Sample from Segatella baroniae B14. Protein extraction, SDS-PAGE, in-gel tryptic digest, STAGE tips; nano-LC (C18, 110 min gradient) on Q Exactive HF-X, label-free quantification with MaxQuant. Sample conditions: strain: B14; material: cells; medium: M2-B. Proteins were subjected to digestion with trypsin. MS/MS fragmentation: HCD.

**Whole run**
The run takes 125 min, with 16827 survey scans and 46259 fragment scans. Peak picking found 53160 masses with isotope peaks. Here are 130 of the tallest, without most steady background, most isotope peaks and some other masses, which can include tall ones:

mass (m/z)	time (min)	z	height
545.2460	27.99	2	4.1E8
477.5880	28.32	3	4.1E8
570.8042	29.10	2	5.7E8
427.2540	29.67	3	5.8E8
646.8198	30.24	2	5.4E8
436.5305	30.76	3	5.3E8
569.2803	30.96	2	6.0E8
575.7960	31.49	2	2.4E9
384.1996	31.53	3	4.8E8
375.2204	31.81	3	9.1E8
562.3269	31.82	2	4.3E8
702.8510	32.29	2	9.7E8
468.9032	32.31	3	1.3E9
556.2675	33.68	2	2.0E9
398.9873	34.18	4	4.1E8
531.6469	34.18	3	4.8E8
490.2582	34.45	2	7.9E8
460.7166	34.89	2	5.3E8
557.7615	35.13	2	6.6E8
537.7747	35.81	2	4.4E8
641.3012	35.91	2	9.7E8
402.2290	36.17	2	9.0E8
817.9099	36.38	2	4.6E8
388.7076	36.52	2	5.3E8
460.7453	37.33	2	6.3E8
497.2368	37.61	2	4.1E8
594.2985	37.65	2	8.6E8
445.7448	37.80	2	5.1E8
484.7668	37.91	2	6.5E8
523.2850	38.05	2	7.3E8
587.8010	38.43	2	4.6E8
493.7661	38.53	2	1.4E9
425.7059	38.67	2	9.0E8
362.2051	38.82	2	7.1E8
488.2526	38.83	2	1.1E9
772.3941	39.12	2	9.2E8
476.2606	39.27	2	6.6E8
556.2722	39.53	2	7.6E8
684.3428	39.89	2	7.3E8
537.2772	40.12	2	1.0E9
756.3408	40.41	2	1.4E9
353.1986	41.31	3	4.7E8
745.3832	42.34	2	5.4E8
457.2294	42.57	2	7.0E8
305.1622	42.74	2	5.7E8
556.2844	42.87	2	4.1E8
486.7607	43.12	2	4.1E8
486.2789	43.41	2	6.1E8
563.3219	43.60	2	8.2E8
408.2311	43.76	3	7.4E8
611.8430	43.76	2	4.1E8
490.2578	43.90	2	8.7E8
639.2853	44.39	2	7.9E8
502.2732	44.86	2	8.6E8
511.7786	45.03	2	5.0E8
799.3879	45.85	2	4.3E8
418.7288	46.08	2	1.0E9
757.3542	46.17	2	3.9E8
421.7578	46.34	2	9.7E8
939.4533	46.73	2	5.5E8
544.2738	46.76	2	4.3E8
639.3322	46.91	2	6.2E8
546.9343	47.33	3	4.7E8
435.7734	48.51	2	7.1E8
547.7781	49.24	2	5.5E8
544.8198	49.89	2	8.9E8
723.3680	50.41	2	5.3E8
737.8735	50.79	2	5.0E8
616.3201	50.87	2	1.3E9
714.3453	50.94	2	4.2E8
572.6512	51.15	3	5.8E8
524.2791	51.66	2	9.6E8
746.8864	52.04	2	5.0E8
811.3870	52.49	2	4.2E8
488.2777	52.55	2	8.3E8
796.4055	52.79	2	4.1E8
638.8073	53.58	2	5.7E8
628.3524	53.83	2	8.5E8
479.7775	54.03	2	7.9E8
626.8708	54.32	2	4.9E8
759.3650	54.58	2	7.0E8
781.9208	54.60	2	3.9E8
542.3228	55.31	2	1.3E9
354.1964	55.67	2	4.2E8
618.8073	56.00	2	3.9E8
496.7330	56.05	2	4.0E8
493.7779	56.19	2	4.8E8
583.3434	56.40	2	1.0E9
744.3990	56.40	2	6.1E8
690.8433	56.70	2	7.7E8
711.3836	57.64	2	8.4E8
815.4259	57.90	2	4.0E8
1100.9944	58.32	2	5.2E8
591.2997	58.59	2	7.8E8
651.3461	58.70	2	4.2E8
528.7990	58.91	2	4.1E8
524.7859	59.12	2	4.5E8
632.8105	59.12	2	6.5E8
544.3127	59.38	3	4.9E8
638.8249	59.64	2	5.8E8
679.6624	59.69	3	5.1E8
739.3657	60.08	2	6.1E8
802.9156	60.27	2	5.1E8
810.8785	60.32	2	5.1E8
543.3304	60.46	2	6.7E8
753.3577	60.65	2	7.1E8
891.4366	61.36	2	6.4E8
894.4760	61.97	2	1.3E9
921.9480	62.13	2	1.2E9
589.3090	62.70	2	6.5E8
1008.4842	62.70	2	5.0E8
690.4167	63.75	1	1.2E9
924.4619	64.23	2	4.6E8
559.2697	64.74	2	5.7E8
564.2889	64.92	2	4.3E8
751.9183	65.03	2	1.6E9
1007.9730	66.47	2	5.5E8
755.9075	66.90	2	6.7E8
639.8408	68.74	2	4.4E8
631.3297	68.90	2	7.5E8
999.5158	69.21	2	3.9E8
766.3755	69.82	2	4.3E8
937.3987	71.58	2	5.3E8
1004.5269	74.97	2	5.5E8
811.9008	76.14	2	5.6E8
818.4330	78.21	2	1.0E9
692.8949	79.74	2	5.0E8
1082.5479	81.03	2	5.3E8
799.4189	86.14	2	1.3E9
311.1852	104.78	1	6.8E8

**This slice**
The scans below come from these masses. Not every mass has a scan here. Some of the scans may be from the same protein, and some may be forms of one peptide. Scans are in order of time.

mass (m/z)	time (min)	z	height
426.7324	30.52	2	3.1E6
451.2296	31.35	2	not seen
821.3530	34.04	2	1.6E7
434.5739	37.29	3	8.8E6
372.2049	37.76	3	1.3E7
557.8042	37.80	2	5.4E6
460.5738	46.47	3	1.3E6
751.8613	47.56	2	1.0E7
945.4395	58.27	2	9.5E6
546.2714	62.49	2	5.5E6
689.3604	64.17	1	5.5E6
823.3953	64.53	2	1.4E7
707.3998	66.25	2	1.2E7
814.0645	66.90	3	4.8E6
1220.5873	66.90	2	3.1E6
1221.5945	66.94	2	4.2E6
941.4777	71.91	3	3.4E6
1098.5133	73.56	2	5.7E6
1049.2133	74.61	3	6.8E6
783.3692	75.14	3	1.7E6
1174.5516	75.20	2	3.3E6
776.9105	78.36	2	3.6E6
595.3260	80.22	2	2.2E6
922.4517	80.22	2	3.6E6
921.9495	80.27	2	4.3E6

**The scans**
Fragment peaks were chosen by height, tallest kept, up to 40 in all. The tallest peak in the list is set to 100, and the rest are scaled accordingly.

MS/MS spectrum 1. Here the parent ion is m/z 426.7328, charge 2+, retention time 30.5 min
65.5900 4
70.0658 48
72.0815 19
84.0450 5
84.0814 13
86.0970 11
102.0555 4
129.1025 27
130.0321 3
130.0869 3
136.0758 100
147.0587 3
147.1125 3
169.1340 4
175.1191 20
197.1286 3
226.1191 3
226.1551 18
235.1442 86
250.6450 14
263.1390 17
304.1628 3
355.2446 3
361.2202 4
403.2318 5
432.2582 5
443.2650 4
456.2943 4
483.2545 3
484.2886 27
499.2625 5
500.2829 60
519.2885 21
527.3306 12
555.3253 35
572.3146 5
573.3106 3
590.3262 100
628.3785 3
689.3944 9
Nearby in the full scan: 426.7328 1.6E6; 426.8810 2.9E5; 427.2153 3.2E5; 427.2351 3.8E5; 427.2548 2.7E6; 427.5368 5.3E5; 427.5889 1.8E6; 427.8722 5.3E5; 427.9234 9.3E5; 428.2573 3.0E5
Peak assignments: 175.1191: y1, 361.2202: y3, 432.2582: y4, 519.2885: y5, 590.3262: y6, 689.3944: y7, 263.1390: b2, 572.3146: y6-H2O, 235.1442: a2, 72.0815: immonium V, 136.0758: immonium Y
Peptide call: YVASASVR
Chance of being right: 0.99
Another precursor seems to contribute: RVVEAPKPVER [z=3] - 304.1628: y2, 355.2446: b3, 403.2318: y3, 484.2886: b4, 500.2829: y4, 555.3253: b5, 628.3785: y5

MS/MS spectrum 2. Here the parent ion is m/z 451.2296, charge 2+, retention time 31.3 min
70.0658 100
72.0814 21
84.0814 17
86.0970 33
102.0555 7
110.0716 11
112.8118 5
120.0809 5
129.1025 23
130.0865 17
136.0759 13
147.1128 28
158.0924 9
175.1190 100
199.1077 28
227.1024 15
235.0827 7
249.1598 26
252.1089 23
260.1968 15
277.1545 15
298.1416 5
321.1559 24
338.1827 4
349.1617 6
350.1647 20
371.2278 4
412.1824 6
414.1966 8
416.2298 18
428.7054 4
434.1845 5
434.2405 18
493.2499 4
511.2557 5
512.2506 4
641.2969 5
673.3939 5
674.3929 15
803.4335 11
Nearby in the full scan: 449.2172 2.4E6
Peak assignments: none
Peptide call: unassigned

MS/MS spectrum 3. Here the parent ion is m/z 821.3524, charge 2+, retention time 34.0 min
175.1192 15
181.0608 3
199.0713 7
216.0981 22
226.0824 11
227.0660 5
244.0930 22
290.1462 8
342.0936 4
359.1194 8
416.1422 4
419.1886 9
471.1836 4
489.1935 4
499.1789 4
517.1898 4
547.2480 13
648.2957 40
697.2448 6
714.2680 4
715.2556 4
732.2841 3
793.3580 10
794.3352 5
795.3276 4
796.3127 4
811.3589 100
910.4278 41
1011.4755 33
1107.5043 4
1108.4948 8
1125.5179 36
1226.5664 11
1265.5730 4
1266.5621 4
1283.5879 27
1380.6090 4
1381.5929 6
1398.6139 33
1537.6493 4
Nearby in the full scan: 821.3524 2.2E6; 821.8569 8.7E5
Peak assignments: 175.1192: y1, 290.1462: y2, 419.1886: y3, 547.2480: y4, 648.2957: y5, 811.3589: y6, 910.4278: y7, 1011.4755: y8, 1125.5179: y9, 1226.5664: y10, 1283.5879: y11, 1398.6139: y12, 244.0930: b2, 359.1194: b3, 416.1422: b4, 517.1898: b5, 732.2841: b7, 794.3352: y6-NH3, 1107.5043: y9-H2O, 1108.4948: y9-NH3, 1265.5730: y11-H2O, 1266.5621: y11-NH3, 1380.6090: y12-H2O, 1381.5929: y12-NH3, 226.0824: b2-H2O, 227.0660: b2-NH3, 342.0936: b3-NH3, 499.1789: b5-H2O, 714.2680: b7-H2O, 715.2556: b7-NH3, 216.0981: a2, 489.1935: a5
Peptide call: NEDGTNTVYTQEDR
Chance of being right: 0.99

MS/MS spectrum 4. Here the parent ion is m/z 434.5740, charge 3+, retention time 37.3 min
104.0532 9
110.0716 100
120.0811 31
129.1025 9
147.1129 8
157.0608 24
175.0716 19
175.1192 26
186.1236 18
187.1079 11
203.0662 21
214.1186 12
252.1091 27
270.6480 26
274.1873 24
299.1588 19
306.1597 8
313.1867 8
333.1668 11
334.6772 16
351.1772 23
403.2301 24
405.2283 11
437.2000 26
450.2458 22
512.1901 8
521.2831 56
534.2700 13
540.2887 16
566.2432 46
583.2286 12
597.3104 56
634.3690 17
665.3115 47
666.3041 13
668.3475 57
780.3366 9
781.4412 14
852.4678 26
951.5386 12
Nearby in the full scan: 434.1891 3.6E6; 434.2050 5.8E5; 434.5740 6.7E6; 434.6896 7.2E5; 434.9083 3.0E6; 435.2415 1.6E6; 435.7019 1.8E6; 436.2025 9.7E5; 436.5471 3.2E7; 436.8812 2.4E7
Peak assignments: 175.1192: y1, 274.1873: y2, 403.2301: y3, 540.2887: y4, 270.6480: y4++, 597.3104: y5, 299.1588: y5++, 668.3475: y6, 334.6772: y6++, 852.4678: y8, 951.5386: y9, 252.1091: b2, 351.1772: b3, 450.2458: b4, 521.2831: b5, 634.3690: b6, 333.1668: b3-H2O, 186.1236: internal NV-CO, 214.1186: internal NV, 313.1867: internal NVV, 110.0716: immonium H
Peptide call: HNVVALAGHEVR
Chance of being right: 0.99
Another precursor seems to contribute: SDVEMMR [z=2] - 203.0662: b2, 306.1597: y2, 437.2000: y3, 566.2432: y4, 665.3115: y5, 780.3366: y6

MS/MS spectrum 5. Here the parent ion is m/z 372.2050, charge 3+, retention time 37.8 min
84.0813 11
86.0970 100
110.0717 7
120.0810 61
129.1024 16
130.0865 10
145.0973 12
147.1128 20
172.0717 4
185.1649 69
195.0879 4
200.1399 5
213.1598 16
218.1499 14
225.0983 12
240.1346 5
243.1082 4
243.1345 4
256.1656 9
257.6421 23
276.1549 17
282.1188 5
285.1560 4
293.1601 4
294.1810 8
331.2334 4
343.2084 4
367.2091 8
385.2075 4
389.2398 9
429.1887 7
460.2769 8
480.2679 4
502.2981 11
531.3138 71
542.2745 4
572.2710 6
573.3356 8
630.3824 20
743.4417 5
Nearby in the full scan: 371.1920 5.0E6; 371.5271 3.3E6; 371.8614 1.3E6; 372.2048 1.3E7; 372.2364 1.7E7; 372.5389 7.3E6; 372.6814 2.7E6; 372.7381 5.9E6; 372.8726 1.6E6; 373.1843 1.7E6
Peak assignments: 147.1128: y1, 218.1499: y2, 331.2334: y3, 502.2981: y5, 573.3356: y6, 743.4417: y8, 429.1887: b4, 542.2745: b5, 129.1024: y1-H2O, 130.0865: y1-NH3, 200.1399: y2-H2O, 172.0717: internal GN, 195.0879: internal HG, 225.0983: internal SH, 243.1082: internal AGN, 282.1188: internal SHG, 285.1560: internal GNI, 84.0813: immonium K-NH3, 86.0970: immonium L/I, 110.0717: immonium H, 120.0810: immonium F
Peptide call: FSHGIAGNIAK
Chance of being right: 0.99
Another precursor seems to contribute: LVAAIEK [z=2] - 213.1598: b2, 276.1549: y2, 389.2398: y3, 460.2769: y4, 531.3138: y5, 630.3824: y6

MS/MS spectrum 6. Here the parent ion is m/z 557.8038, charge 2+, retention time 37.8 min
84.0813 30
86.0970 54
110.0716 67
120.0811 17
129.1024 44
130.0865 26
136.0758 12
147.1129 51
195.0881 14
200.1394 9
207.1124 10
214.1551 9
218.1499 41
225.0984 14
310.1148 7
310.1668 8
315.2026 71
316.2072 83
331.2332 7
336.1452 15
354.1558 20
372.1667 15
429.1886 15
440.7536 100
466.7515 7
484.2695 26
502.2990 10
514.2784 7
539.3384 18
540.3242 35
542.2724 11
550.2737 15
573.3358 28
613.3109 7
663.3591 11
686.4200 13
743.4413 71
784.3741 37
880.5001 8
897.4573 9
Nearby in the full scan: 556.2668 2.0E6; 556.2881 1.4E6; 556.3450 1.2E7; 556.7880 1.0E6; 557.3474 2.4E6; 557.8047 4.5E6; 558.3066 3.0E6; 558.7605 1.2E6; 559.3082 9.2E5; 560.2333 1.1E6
Same neutral mass as scan 5, at another charge and at about the same time. The peaks in common include scan 5's b4, b5, y1, y2, y3, y5, y6 and y8.
Peak assignments: 147.1129: y1, 218.1499: y2, 331.2332: y3, 502.2990: y5, 573.3358: y6, 686.4200: y7, 743.4413: y8, 880.5001: y9, 440.7536: y9++, 484.2695: y10++, 372.1667: b3, 429.1886: b4, 542.2724: b5, 613.3109: b6, 784.3741: b8, 897.4573: b9, 129.1024: y1-H2O, 130.0865: y1-NH3, 200.1394: y2-H2O, 354.1558: b3-H2O, 207.1124: a2, 514.2784: a5, 195.0881: internal HG, 225.0984: internal SH, 84.0813: immonium K-NH3, 86.0970: immonium L/I, 110.0716: immonium H, 120.0811: immonium F
Peptide call: FSHGIAGNIAK
Chance of being right: 0.99

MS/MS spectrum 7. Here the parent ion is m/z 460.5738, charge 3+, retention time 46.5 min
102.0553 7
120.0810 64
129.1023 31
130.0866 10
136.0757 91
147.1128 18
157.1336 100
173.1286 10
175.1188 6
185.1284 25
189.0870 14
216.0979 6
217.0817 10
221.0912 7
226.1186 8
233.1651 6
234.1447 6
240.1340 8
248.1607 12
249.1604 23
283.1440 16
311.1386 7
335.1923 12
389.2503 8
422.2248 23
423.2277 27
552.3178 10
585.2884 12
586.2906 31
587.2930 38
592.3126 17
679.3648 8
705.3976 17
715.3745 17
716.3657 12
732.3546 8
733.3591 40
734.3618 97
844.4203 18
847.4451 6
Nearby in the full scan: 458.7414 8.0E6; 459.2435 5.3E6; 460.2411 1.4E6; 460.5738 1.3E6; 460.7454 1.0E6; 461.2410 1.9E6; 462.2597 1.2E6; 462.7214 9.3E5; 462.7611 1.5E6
Peak assignments: 147.1128: y1, 389.2503: y3, 552.3178: y4, 715.3745: y5, 844.4203: y6, 129.1023: y1-H2O, 130.0866: y1-NH3, 249.1604: a2, 102.0553: immonium E, 136.0757: immonium Y
Peptide call: LYGSIEYYNKK selected as M+2
Chance of being right: 0.95

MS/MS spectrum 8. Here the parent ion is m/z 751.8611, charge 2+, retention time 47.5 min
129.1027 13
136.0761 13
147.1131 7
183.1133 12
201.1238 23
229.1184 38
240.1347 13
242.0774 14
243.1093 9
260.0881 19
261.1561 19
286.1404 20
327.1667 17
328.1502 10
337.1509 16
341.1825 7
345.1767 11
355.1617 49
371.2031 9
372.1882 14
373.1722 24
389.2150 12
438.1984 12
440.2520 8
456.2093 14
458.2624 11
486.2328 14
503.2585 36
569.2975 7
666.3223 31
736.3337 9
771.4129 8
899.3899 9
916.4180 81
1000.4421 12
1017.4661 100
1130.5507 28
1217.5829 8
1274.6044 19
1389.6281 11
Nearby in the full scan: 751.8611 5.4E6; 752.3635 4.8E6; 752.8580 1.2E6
Peak assignments: 147.1131: y1, 261.1561: y2, 389.2150: y3, 503.2585: y4, 666.3223: y5, 916.4180: y7, 1017.4661: y8, 1130.5507: y9, 1217.5829: y10, 1274.6044: y11, 1389.6281: y12, 229.1184: b2, 286.1404: b3, 373.1722: b4, 129.1027: y1-H2O, 371.2031: y3-H2O, 372.1882: y3-NH3, 486.2328: y4-NH3, 736.3337: y6-NH3, 899.3899: y7-NH3, 1000.4421: y8-NH3, 355.1617: b4-H2O, 569.2975: b6-H2O, 201.1238: a2, 345.1767: a4, 242.0774: internal DGS-H2O, 243.1093: internal NQ, 260.0881: internal DGS, 136.0761: immonium Y
Peptide call: LDGSLTYSYNQNK
Chance of being right: 0.99

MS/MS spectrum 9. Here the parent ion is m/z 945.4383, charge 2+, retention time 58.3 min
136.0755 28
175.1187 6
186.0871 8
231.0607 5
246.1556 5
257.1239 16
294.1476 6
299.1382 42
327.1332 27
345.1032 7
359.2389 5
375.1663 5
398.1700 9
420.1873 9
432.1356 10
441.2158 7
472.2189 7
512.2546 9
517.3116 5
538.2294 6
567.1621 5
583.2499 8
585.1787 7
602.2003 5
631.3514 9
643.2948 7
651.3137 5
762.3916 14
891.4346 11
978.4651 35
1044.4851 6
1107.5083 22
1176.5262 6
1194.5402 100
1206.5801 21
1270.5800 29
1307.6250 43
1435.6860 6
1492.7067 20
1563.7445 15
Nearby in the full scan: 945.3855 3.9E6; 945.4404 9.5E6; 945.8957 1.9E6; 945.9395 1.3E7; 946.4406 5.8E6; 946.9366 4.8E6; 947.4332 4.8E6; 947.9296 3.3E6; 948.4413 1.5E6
Peak assignments: 175.1187: y1, 246.1556: y2, 359.2389: y3, 517.3116: y5, 631.3514: y6, 762.3916: y7, 891.4346: y8, 978.4651: y9, 1107.5083: y10, 1194.5402: y11, 1307.6250: y12, 1435.6860: y13, 1492.7067: y14, 1563.7445: y15, 327.1332: b2, 398.1700: b3, 583.2499: b5, 1176.5262: y11-H2O, 299.1382: a2, 186.0871: internal GQ, 257.1239: internal AGQ, 420.1873: internal YAGQ, 136.0755: immonium Y
Peptide call: YYAGQISESEMNSALAR
Chance of being right: 0.99
Another precursor seems to contribute: DDNSSTPESNSLMAFM[+15.9949]K [z=2] - 231.0607: b2, 294.1476: y2, 345.1032: b3, 432.1356: b4, 441.2158: y3, 512.2546: y4, 643.2948: y5, 1044.4851: y9, 1270.5800: y11

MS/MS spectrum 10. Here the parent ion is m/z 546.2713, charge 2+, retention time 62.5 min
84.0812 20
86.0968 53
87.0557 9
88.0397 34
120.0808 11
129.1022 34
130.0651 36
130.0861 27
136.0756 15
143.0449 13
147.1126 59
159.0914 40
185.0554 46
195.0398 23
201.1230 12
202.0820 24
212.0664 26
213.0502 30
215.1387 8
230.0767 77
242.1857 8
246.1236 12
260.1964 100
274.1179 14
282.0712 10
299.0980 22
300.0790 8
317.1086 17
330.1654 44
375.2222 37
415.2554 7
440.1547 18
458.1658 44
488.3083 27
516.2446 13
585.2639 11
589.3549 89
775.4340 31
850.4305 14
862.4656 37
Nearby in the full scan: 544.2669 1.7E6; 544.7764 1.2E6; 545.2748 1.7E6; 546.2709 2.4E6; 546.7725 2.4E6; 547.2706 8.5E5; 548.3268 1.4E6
Peak assignments: 147.1126: y1, 260.1964: y2, 375.2222: y3, 488.3083: y4, 589.3549: y5, 775.4340: y6, 862.4656: y7, 230.0767: b2, 317.1086: b3, 129.1022: y1-H2O, 130.0861: y1-NH3, 242.1857: y2-H2O, 212.0664: b2-H2O, 213.0502: b2-NH3, 299.0980: b3-H2O, 300.0790: b3-NH3, 88.0397: a1, 202.0820: a2, 215.1387: internal TL, 246.1236: internal SW-CO, 274.1179: internal SW, 330.1654: internal TLD, 516.2446: internal WTLD, 84.0812: immonium K-NH3, 86.0968: immonium L/I, 87.0557: immonium N, 159.0914: immonium W
Peptide call: DNSWTLDIK
Chance of being right: 0.99

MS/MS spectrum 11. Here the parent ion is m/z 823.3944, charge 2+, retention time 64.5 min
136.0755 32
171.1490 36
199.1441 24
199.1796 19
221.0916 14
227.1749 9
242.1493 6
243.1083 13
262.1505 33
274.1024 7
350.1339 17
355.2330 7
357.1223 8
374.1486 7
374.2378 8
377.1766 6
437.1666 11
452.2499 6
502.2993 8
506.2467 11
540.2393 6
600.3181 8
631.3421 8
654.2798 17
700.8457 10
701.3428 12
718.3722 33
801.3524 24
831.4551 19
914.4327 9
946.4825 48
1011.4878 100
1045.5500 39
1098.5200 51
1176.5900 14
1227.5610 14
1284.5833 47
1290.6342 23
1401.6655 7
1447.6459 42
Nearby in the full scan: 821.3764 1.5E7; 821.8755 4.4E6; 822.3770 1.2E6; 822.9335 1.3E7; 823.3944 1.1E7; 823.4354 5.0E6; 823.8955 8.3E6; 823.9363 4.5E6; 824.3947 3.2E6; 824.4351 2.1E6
Peak assignments: 262.1505: y2, 377.1766: y3, 540.2393: y4, 654.2798: y5, 801.3524: y6, 914.4327: y7, 1011.4878: y8, 506.2467: y8++, 1098.5200: y9, 1227.5610: y10, 1284.5833: y11, 1447.6459: y12, 199.1441: b2, 171.1490: a2, 221.0916: internal YG, 274.1024: internal GES, 350.1339: internal YGE, 437.1666: internal YGES, 136.0755: immonium Y
Peptide call: VVYGESPLFNYDSR
Chance of being right: 0.99
Another precursor seems to contribute: LLQNMVDISEQNIK [z=2] - 227.1749: b2, 355.2330: b3, 374.2378: y3, 502.2993: y4, 600.3181: b5, 631.3421: y5, 718.3722: y6, 831.4551: y7, 946.4825: y8, 1045.5500: y9, 1176.5900: y10, 1290.6342: y11

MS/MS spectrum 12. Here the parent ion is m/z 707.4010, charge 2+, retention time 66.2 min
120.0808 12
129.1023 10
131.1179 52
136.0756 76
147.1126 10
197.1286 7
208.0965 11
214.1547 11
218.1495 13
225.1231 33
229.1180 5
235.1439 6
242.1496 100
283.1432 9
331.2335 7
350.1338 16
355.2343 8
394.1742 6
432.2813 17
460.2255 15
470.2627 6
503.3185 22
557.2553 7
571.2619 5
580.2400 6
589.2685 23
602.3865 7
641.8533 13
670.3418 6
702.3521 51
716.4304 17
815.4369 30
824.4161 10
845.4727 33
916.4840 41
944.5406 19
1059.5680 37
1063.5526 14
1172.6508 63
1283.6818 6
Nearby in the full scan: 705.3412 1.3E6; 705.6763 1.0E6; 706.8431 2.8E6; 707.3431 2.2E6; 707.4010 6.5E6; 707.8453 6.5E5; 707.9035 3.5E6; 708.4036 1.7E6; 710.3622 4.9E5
Peak assignments: 147.1126: y1, 218.1495: y2, 331.2335: y3, 432.2813: y4, 503.3185: y5, 602.3865: y6, 716.4304: y7, 845.4727: y8, 944.5406: y9, 1059.5680: y10, 1172.6508: y11, 242.1496: b2, 355.2343: b3, 470.2627: b4, 129.1023: y1-H2O, 1283.6818: y12-NH3, 641.8533: y12-H2O++, 225.1231: b2-NH3, 214.1547: a2, 229.1180: internal LD
Peptide call: LQLDVENVATIAK
Chance of being right: 0.99

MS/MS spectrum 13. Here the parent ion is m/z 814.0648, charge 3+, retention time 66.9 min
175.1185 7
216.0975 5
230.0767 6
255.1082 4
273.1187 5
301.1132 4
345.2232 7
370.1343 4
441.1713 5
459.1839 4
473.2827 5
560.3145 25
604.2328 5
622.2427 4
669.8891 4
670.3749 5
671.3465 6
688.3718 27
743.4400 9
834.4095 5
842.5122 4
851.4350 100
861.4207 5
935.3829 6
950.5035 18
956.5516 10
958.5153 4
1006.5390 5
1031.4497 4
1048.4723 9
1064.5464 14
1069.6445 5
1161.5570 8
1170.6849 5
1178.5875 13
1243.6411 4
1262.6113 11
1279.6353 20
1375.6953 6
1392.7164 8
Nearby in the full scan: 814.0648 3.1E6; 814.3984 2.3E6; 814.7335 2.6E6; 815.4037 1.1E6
Peak assignments: 175.1185: y1, 345.2232: y3, 473.2827: y4, 560.3145: y5, 688.3718: y6, 851.4350: y7, 950.5035: y8, 1064.5464: y9, 1178.5875: y10, 1279.6353: y11, 1392.7164: y12, 230.0767: b3, 301.1132: b4, 459.1839: b6, 622.2427: b7, 935.3829: b10, 1048.4723: b11, 1161.5570: b12, 671.3465: y6-NH3, 834.4095: y7-NH3, 1375.6953: y12-NH3, 370.1343: b5-H2O, 441.1713: b6-H2O, 604.2328: b7-H2O, 1031.4497: b11-NH3, 273.1187: a4, 216.0975: internal TN
Peptide call: GDGASAYAQNLLTNNVYQSQGIR
Chance of being right: 0.99

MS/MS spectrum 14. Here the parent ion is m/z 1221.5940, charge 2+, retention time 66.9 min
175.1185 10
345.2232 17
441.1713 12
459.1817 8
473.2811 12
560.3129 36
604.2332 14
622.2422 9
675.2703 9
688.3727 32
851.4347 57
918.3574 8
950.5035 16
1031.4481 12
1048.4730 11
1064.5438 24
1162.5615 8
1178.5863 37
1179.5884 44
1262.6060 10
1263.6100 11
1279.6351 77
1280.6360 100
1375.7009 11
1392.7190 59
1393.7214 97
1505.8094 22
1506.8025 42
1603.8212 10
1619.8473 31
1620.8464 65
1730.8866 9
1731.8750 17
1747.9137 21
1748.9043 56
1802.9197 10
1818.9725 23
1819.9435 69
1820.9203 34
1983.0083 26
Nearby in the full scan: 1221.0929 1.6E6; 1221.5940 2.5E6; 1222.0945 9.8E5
Peak assignments: 175.1185: y1, 345.2232: y3, 473.2811: y4, 560.3129: y5, 688.3727: y6, 851.4347: y7, 950.5035: y8, 1064.5438: y9, 1178.5863: y10, 1279.6351: y11, 1392.7190: y12, 1505.8094: y13, 1748.9043: y15, 459.1817: b6, 622.2422: b7, 1262.6060: y11-NH3, 1375.7009: y12-NH3, 1730.8866: y15-H2O, 1731.8750: y15-NH3, 441.1713: b6-H2O, 604.2332: b7-H2O, 675.2703: b8-H2O, 918.3574: b10-H2O, 1031.4481: b11-H2O, 1179.5884: y10 M+1, 1263.6100: y11-NH3 M+1, 1280.6360: y11 M+1, 1393.7214: y12 M+1, 1506.8025: y13 M+1
Peptide call: GDGASAYAQN[+0.9840]LLTNNVYQSQGIR selected as M+1
Chance of being right: 0.70
Lower-ranked matches: GDGASAYAQ[+0.9840]NLLTNNVYQSQGIR selected as M+1, 0.15; another sequence or form, 0.15

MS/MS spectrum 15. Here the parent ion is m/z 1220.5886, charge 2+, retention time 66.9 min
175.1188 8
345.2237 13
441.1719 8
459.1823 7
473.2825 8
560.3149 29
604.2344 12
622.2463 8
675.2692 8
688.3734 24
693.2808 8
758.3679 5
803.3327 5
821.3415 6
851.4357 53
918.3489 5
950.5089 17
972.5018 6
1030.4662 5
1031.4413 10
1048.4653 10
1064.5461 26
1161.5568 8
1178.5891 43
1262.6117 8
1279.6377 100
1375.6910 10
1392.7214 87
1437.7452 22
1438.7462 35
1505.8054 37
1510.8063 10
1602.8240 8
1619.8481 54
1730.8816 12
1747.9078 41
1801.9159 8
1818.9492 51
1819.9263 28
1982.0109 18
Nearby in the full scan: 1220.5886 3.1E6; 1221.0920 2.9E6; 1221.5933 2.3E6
Same neutral mass as scan 13, in a different charge state and at about the same time. The peaks in common include scan 13's y5, y6, y7, y8, y9, y10, y11 and y12.
Peak assignments: 175.1188: y1, 345.2237: y3, 473.2825: y4, 560.3149: y5, 688.3734: y6, 851.4357: y7, 950.5089: y8, 1064.5461: y9, 1178.5891: y10, 1279.6377: y11, 1392.7214: y12, 1505.8054: y13, 1619.8481: y14, 1747.9078: y15, 1818.9492: y16, 1982.0109: y17, 459.1823: b6, 622.2463: b7, 693.2808: b8, 821.3415: b9, 1048.4653: b11, 1161.5568: b12, 1375.6910: y12-NH3, 1602.8240: y14-NH3, 1730.8816: y15-NH3, 1801.9159: y16-NH3, 441.1719: b6-H2O, 604.2344: b7-H2O, 675.2692: b8-H2O, 803.3327: b9-H2O, 1030.4662: b11-H2O, 1031.4413: b11-NH3
Peptide call: GDGASAYAQNLLTNNVYQSQGIR
Chance of being right: 0.90

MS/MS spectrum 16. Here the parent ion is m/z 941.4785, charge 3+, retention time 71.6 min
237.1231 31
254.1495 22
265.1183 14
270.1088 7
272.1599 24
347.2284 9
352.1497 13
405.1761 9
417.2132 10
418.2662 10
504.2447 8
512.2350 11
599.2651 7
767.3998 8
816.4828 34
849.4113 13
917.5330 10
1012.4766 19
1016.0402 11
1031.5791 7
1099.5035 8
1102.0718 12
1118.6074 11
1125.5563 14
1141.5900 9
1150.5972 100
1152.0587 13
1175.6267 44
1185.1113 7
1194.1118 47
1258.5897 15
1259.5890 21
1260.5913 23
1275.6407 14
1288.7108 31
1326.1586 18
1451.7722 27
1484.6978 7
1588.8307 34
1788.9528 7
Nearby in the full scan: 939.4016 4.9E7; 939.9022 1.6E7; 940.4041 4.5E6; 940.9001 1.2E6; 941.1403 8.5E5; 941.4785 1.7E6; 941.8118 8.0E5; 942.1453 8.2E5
Peak assignments: 347.2284: y3, 418.2662: y4, 816.4828: y8, 917.5330: y9, 1031.5791: y10, 1118.6074: y11, 1175.6267: y12, 1288.7108: y13, 1451.7722: y14, 1588.8307: y15, 1788.9528: y17, 1016.0402: y19++, 1102.0718: y21++, 1150.5972: y22++, 1194.1118: y23++, 1275.6407: y24++, 1326.1586: y25++, 272.1599: b3, 1141.5900: y22-H2O++, 1185.1113: y23-H2O++, 254.1495: b3-H2O, 417.2132: b4-H2O, 504.2447: b5-H2O, 237.1231: internal TY-CO, 265.1183: internal TY, 270.1088: internal PGD, 352.1497: internal TYS, 405.1761: internal YSPG, 512.2350: internal PGDLE, 599.2651: internal PGDLES
Peptide call: AVTYSPGDLESIHYLGSNTPTSLASIK selected as M+1
Chance of being right: 0.99

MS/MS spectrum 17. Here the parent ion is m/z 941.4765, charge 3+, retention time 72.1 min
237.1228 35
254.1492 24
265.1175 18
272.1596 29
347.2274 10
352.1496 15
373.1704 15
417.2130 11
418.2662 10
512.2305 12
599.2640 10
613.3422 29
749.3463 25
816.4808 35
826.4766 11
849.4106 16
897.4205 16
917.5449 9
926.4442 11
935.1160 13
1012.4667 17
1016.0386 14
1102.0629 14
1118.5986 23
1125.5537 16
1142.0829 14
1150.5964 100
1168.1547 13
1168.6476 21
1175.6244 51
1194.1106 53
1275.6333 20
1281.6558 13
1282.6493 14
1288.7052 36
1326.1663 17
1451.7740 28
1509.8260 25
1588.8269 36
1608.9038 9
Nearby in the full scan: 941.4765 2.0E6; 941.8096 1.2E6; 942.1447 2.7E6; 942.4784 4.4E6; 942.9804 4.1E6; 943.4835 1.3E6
Peak assignments: 347.2274: y3, 418.2662: y4, 816.4808: y8, 1118.5986: y11, 1175.6244: y12, 1288.7052: y13, 1451.7740: y14, 1588.8269: y15, 1016.0386: y19++, 1102.0629: y21++, 1150.5964: y22++, 1194.1106: y23++, 1275.6333: y24++, 1326.1663: y25++, 272.1596: b3, 1142.0829: y22-NH3++, 254.1492: b3-H2O, 417.2130: b4-H2O, 237.1228: internal TY-CO, 265.1175: internal TY, 352.1496: internal TYS, 512.2305: internal PGDLE, 599.2640: internal PGDLES
Peptide call: AVTYSPGDLESIHYLGSNTPTSLASIK selected as M+1
Chance of being right: 0.99

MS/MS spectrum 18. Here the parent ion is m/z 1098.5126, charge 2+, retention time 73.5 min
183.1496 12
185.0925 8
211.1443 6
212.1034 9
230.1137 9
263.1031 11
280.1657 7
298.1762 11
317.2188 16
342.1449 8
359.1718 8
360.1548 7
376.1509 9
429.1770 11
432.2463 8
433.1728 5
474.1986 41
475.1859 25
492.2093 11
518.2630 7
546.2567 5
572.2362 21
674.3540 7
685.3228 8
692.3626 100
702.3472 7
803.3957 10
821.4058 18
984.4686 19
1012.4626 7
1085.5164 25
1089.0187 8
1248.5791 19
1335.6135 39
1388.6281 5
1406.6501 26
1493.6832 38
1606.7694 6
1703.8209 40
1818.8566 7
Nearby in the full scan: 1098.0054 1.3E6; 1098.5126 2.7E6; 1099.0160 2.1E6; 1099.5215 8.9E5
Peak assignments: 317.2188: y3, 432.2463: y4, 692.3626: y6, 821.4058: y7, 984.4686: y8, 1085.5164: y9, 1248.5791: y10, 1335.6135: y11, 1406.6501: y12, 1493.6832: y13, 1606.7694: y14, 1703.8209: y15, 1818.8566: y16, 230.1137: b2, 492.2093: b4, 702.3472: b6, 674.3540: y6-H2O, 803.3957: y7-H2O, 1388.6281: y12-H2O, 212.1034: b2-H2O, 359.1718: b3-H2O, 360.1548: b3-NH3, 474.1986: b4-H2O, 475.1859: b4-NH3, 572.2362: b5-NH3, 685.3228: b6-NH3, 1089.0187: precursor-H2O++, 183.1496: internal PL-CO, 211.1443: internal PL, 263.1031: internal FD, 280.1657: internal PLS-H2O, 298.1762: internal PLS, 376.1509: internal PYD, 433.1728: internal PYDG, 546.2567: internal PYDGL
Peptide call: QTFDPLSASYTYEPYDGLK selected as M+1
Chance of being right: 0.99

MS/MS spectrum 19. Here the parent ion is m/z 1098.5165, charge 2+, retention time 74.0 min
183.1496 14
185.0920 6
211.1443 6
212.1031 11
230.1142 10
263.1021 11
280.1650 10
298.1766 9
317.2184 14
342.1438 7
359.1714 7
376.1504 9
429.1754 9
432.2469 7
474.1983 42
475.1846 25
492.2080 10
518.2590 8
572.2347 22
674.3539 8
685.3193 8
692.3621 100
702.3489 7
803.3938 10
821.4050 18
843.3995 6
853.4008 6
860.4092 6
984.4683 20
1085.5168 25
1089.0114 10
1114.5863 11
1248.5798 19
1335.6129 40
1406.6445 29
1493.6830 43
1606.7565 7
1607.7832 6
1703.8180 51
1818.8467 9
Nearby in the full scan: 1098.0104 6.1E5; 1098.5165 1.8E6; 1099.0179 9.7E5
Peak assignments: 317.2184: y3, 432.2469: y4, 692.3621: y6, 821.4050: y7, 984.4683: y8, 1085.5168: y9, 1248.5798: y10, 1335.6129: y11, 1406.6445: y12, 1493.6830: y13, 1606.7565: y14, 1703.8180: y15, 1818.8467: y16, 230.1142: b2, 492.2080: b4, 702.3489: b6, 860.4092: b8, 674.3539: y6-H2O, 803.3938: y7-H2O, 212.1031: b2-H2O, 359.1714: b3-H2O, 474.1983: b4-H2O, 475.1846: b4-NH3, 572.2347: b5-NH3, 685.3193: b6-NH3, 1089.0114: precursor-H2O++, 183.1496: internal PL-CO, 211.1443: internal PL, 263.1021: internal FD, 280.1650: internal PLS-H2O, 298.1766: internal PLS, 376.1504: internal PYD
Peptide call: QTFDPLSASYTYEPYDGLK selected as M+1
Chance of being right: 0.99

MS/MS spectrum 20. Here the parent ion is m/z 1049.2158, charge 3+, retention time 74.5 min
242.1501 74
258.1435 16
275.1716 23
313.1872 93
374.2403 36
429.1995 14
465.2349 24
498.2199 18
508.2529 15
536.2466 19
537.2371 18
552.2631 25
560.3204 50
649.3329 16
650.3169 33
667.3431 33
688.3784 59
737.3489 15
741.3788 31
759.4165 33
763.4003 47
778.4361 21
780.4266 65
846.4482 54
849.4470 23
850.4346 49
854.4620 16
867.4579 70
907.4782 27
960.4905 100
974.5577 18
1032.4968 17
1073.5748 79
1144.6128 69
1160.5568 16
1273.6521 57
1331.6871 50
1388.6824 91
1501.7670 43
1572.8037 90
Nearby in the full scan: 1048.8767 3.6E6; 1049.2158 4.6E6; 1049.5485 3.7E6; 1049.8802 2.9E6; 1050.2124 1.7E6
Peak assignments: none
Peptide call: unidentified

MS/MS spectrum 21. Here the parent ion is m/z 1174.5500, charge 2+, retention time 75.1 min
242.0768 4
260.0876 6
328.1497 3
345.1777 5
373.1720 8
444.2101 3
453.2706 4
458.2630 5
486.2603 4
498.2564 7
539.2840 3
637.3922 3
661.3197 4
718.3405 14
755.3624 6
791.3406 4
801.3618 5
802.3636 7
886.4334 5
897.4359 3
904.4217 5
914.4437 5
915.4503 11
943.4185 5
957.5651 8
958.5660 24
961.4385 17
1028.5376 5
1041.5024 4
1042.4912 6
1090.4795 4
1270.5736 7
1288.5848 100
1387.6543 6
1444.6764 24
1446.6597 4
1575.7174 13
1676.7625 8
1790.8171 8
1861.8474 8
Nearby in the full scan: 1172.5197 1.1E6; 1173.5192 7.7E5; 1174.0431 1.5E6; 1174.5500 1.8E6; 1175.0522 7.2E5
Peak assignments: 498.2564: y4, 661.3197: y5, 718.3405: y6, 904.4217: y7, 961.4385: y8, 1090.4795: y9, 1288.5848: y11, 1387.6543: y12, 1444.6764: y13, 1575.7174: y14, 1676.7625: y15, 1790.8171: y16, 1861.8474: y17, 260.0876: b3, 373.1720: b4, 486.2603: b5, 1270.5736: y11-H2O, 242.0768: b3-H2O, 539.2840: b6-H2O, 755.3624: b8-NH3, 943.4185: b10-NH3, 1041.5024: b11-H2O, 1042.4912: b11-NH3, 345.1777: a4, 458.2630: a5, 328.1497: internal PTE
Peptide call: GSDLLANTMGVPTEGWGYSTYK selected as M+1
Chance of being right: 0.99

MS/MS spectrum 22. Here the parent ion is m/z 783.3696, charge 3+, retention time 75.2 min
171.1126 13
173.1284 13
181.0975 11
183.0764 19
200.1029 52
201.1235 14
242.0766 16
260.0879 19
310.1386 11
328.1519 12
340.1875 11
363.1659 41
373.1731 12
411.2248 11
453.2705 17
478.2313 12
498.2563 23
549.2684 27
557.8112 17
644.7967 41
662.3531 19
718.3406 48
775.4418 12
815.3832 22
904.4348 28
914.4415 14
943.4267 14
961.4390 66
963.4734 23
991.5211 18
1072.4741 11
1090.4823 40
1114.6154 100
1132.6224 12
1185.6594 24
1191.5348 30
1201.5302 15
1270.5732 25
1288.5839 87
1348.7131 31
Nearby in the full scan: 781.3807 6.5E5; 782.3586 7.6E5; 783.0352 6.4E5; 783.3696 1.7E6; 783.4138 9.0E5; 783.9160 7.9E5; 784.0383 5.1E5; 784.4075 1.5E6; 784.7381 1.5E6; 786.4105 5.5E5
Peak assignments: 411.2248: y3, 498.2563: y4, 718.3406: y6, 961.4390: y8, 1090.4823: y9, 1191.5348: y10, 1288.5839: y11, 644.7967: y11++, 260.0879: b3, 373.1731: b4, 1072.4741: y9-H2O, 1270.5732: y11-H2O, 242.0766: b3-H2O, 943.4267: b10-NH3, 310.1386: internal PTE-H2O, 328.1519: internal PTE
Peptide call: GSDLLANTMGVPTEGWGYSTYK selected as M+1
Chance of being right: 0.90

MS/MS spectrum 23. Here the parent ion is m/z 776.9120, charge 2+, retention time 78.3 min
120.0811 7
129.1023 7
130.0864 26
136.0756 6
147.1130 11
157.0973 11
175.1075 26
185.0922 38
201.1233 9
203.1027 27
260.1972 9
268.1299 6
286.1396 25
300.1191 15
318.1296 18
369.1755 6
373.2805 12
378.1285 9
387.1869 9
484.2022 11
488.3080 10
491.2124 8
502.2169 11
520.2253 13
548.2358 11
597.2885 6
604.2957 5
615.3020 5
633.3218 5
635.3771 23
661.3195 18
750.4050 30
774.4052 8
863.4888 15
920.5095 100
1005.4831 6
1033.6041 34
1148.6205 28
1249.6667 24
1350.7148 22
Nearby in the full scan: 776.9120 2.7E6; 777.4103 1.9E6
Peak assignments: 147.1130: y1, 260.1972: y2, 373.2805: y3, 488.3080: y4, 635.3771: y5, 750.4050: y6, 863.4888: y7, 920.5095: y8, 1148.6205: y10, 1249.6667: y11, 1350.7148: y12, 203.1027: b2, 520.2253: b5, 129.1023: y1-H2O, 130.0864: y1-NH3, 185.0922: b2-H2O, 286.1396: b3-H2O, 387.1869: b4-H2O, 502.2169: b5-H2O, 615.3020: b6-H2O, 175.1075: a2, 300.1191: internal TTD-H2O, 318.1296: internal TTD, 378.1285: internal DFD, 491.2124: internal IDFD, 120.0811: immonium F
Peptide call: TTTTDIGIDFDLLK
Chance of being right: 0.99

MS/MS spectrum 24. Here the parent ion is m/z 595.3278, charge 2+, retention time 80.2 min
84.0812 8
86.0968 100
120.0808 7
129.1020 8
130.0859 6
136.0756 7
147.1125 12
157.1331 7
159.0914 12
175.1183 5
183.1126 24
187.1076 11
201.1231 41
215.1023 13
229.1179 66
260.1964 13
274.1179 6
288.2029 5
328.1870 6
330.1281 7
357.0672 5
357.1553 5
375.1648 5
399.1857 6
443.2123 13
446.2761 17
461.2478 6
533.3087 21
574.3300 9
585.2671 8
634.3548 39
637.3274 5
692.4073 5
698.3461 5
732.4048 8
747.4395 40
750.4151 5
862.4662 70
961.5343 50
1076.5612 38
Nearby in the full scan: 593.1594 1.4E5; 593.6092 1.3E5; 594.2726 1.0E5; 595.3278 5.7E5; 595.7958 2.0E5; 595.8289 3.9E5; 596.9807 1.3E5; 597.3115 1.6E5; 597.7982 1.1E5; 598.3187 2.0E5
Peak assignments: 147.1125: y1, 260.1964: y2, 446.2761: y3, 533.3087: y4, 634.3548: y5, 747.4395: y6, 862.4662: y7, 961.5343: y8, 1076.5612: y9, 229.1179: b2, 328.1870: b3, 443.2123: b4, 129.1020: y1-H2O, 130.0859: y1-NH3, 201.1231: a2, 187.1076: internal DV-CO, 215.1023: internal DV, 274.1179: internal SW, 330.1281: internal DVD, 357.1553: internal TSW-H2O, 375.1648: internal TSW, 84.0812: immonium K-NH3, 86.0968: immonium L/I, 159.0914: immonium W
Peptide call: LDVDLTSWLK
Chance of being right: 0.99

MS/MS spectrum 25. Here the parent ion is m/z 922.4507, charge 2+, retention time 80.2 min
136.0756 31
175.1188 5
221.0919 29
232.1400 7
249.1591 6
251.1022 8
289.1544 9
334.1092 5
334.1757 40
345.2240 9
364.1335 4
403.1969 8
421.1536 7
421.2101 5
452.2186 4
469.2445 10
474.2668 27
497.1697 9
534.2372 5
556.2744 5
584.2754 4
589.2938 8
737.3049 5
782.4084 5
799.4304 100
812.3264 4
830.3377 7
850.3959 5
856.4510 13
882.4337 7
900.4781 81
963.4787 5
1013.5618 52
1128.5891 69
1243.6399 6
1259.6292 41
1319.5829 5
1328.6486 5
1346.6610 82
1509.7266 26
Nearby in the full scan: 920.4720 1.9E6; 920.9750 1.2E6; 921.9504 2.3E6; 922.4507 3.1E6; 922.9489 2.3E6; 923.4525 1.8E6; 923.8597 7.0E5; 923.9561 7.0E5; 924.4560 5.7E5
Peak assignments: 175.1188: y1, 232.1400: y2, 345.2240: y3, 474.2668: y4, 589.2938: y5, 799.4304: y7, 900.4781: y8, 1013.5618: y9, 1128.5891: y10, 1259.6292: y11, 1346.6610: y12, 1509.7266: y13, 221.0919: b2, 334.1757: b3, 584.2754: b5, 830.3377: b7, 782.4084: y7-NH3, 1328.6486: y12-H2O, 812.3264: b7-H2O, 556.2744: a5, 251.1022: internal YS, 334.1092: internal SMD, 421.2101: internal GLYS, 497.1697: internal YSMD, 136.0756: immonium Y
Peptide call: YGLYSMDITPLDEIGR selected as M+1
Chance of being right: 0.99

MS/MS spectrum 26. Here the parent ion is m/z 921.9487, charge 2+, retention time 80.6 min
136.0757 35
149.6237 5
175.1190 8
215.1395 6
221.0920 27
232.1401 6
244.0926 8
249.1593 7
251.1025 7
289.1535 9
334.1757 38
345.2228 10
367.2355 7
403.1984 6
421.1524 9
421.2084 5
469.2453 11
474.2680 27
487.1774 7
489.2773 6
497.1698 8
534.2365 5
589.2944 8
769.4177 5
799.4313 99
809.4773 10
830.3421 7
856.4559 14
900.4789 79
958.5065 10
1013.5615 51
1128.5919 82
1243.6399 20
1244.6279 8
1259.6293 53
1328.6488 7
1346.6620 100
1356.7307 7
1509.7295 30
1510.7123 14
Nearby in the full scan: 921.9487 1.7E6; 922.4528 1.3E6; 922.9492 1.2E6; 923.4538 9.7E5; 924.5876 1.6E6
Peak assignments: 175.1190: y1, 232.1401: y2, 345.2228: y3, 474.2680: y4, 589.2944: y5, 799.4313: y7, 900.4789: y8, 1013.5615: y9, 1128.5919: y10, 1259.6293: y11, 1346.6620: y12, 1509.7295: y13, 221.0920: b2, 334.1757: b3, 830.3421: b7, 1328.6488: y12-H2O, 215.1395: internal IT, 251.1025: internal YS, 421.2084: internal GLYS, 497.1698: internal YSMD, 136.0757: immonium Y
Peptide call: YGLYSMDITPLDEIGR
Chance of being right: 0.99

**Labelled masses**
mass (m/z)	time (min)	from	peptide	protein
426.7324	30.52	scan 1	YVASASVR	TonB-dependent receptor (D8DU05)
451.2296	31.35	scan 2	unassigned	-
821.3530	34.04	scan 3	NEDGTNTVYTQEDR	TonB-dependent receptor (D8DU05)
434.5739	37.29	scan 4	HNVVALAGHEVR	TonB-dependent receptor (D8DU05)
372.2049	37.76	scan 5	FSHGIAGNIAK	TonB-dependent receptor (D8DU05)
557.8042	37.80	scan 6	FSHGIAGNIAK	TonB-dependent receptor (D8DU05)
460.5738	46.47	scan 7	LYGSIEYYNKK selected as M+2	TonB-dependent receptor (D8DU05)
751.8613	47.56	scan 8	LDGSLTYSYNQNK	TonB-dependent receptor (D8DU05)
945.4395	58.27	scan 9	YYAGQISESEMNSALAR	TonB-dependent receptor (D8DU05)
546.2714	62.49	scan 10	DNSWTLDIK	TonB-dependent receptor (D8DU05)
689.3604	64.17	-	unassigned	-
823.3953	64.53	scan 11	VVYGESPLFNYDSR	TonB-dependent receptor (D8DU05)
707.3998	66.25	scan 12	LQLDVENVATIAK	TonB-dependent receptor (D8DU05)
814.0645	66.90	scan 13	GDGASAYAQNLLTNNVYQSQGIR	TonB-dependent receptor (D8DU05)
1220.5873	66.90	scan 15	GDGASAYAQNLLTNNVYQSQGIR	TonB-dependent receptor (D8DU05)
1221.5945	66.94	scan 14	GDGASAYAQN[+0.9840]LLTNNVYQSQGIR selected as M+1 (uncertain)	TonB-dependent receptor (D8DU05)
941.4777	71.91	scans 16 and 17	AVTYSPGDLESIHYLGSNTPTSLASIK selected as M+1	TonB-dependent receptor (D8DU05)
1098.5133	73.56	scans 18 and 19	QTFDPLSASYTYEPYDGLK selected as M+1	TonB-dependent receptor (D8DU05)
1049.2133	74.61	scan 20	unassigned	-
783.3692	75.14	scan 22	GSDLLANTMGVPTEGWGYSTYK selected as M+1	TonB-dependent receptor (D8DU05)
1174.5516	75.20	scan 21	GSDLLANTMGVPTEGWGYSTYK selected as M+1	TonB-dependent receptor (D8DU05)
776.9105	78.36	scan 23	TTTTDIGIDFDLLK	TonB-dependent receptor (D8DU05)
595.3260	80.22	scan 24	LDVDLTSWLK	TonB-dependent receptor (D8DU05)
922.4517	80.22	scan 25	YGLYSMDITPLDEIGR selected as M+1	TonB-dependent receptor (D8DU05)
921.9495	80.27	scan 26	YGLYSMDITPLDEIGR	TonB-dependent receptor (D8DU05)

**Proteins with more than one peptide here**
- Scans 1, 3, 4, 5, 6, 7, 8, 9, 10, 11, 12, 13, 14, 15, 16, 17, 18, 19, 21, 22, 23, 24, 25 and 26: 17 peptides of TonB-dependent receptor (PBR_1565, D8DU05, Segatella baroniae). These scans cover residues 304-326, 331-347, 403-411, 436-468, 480-495, 511-520, 597-608, 679-686, 731-741, 777-790, 793-825, 852-864, 918-944, 1012-1025 and 1067-1079 of its 1103 residues.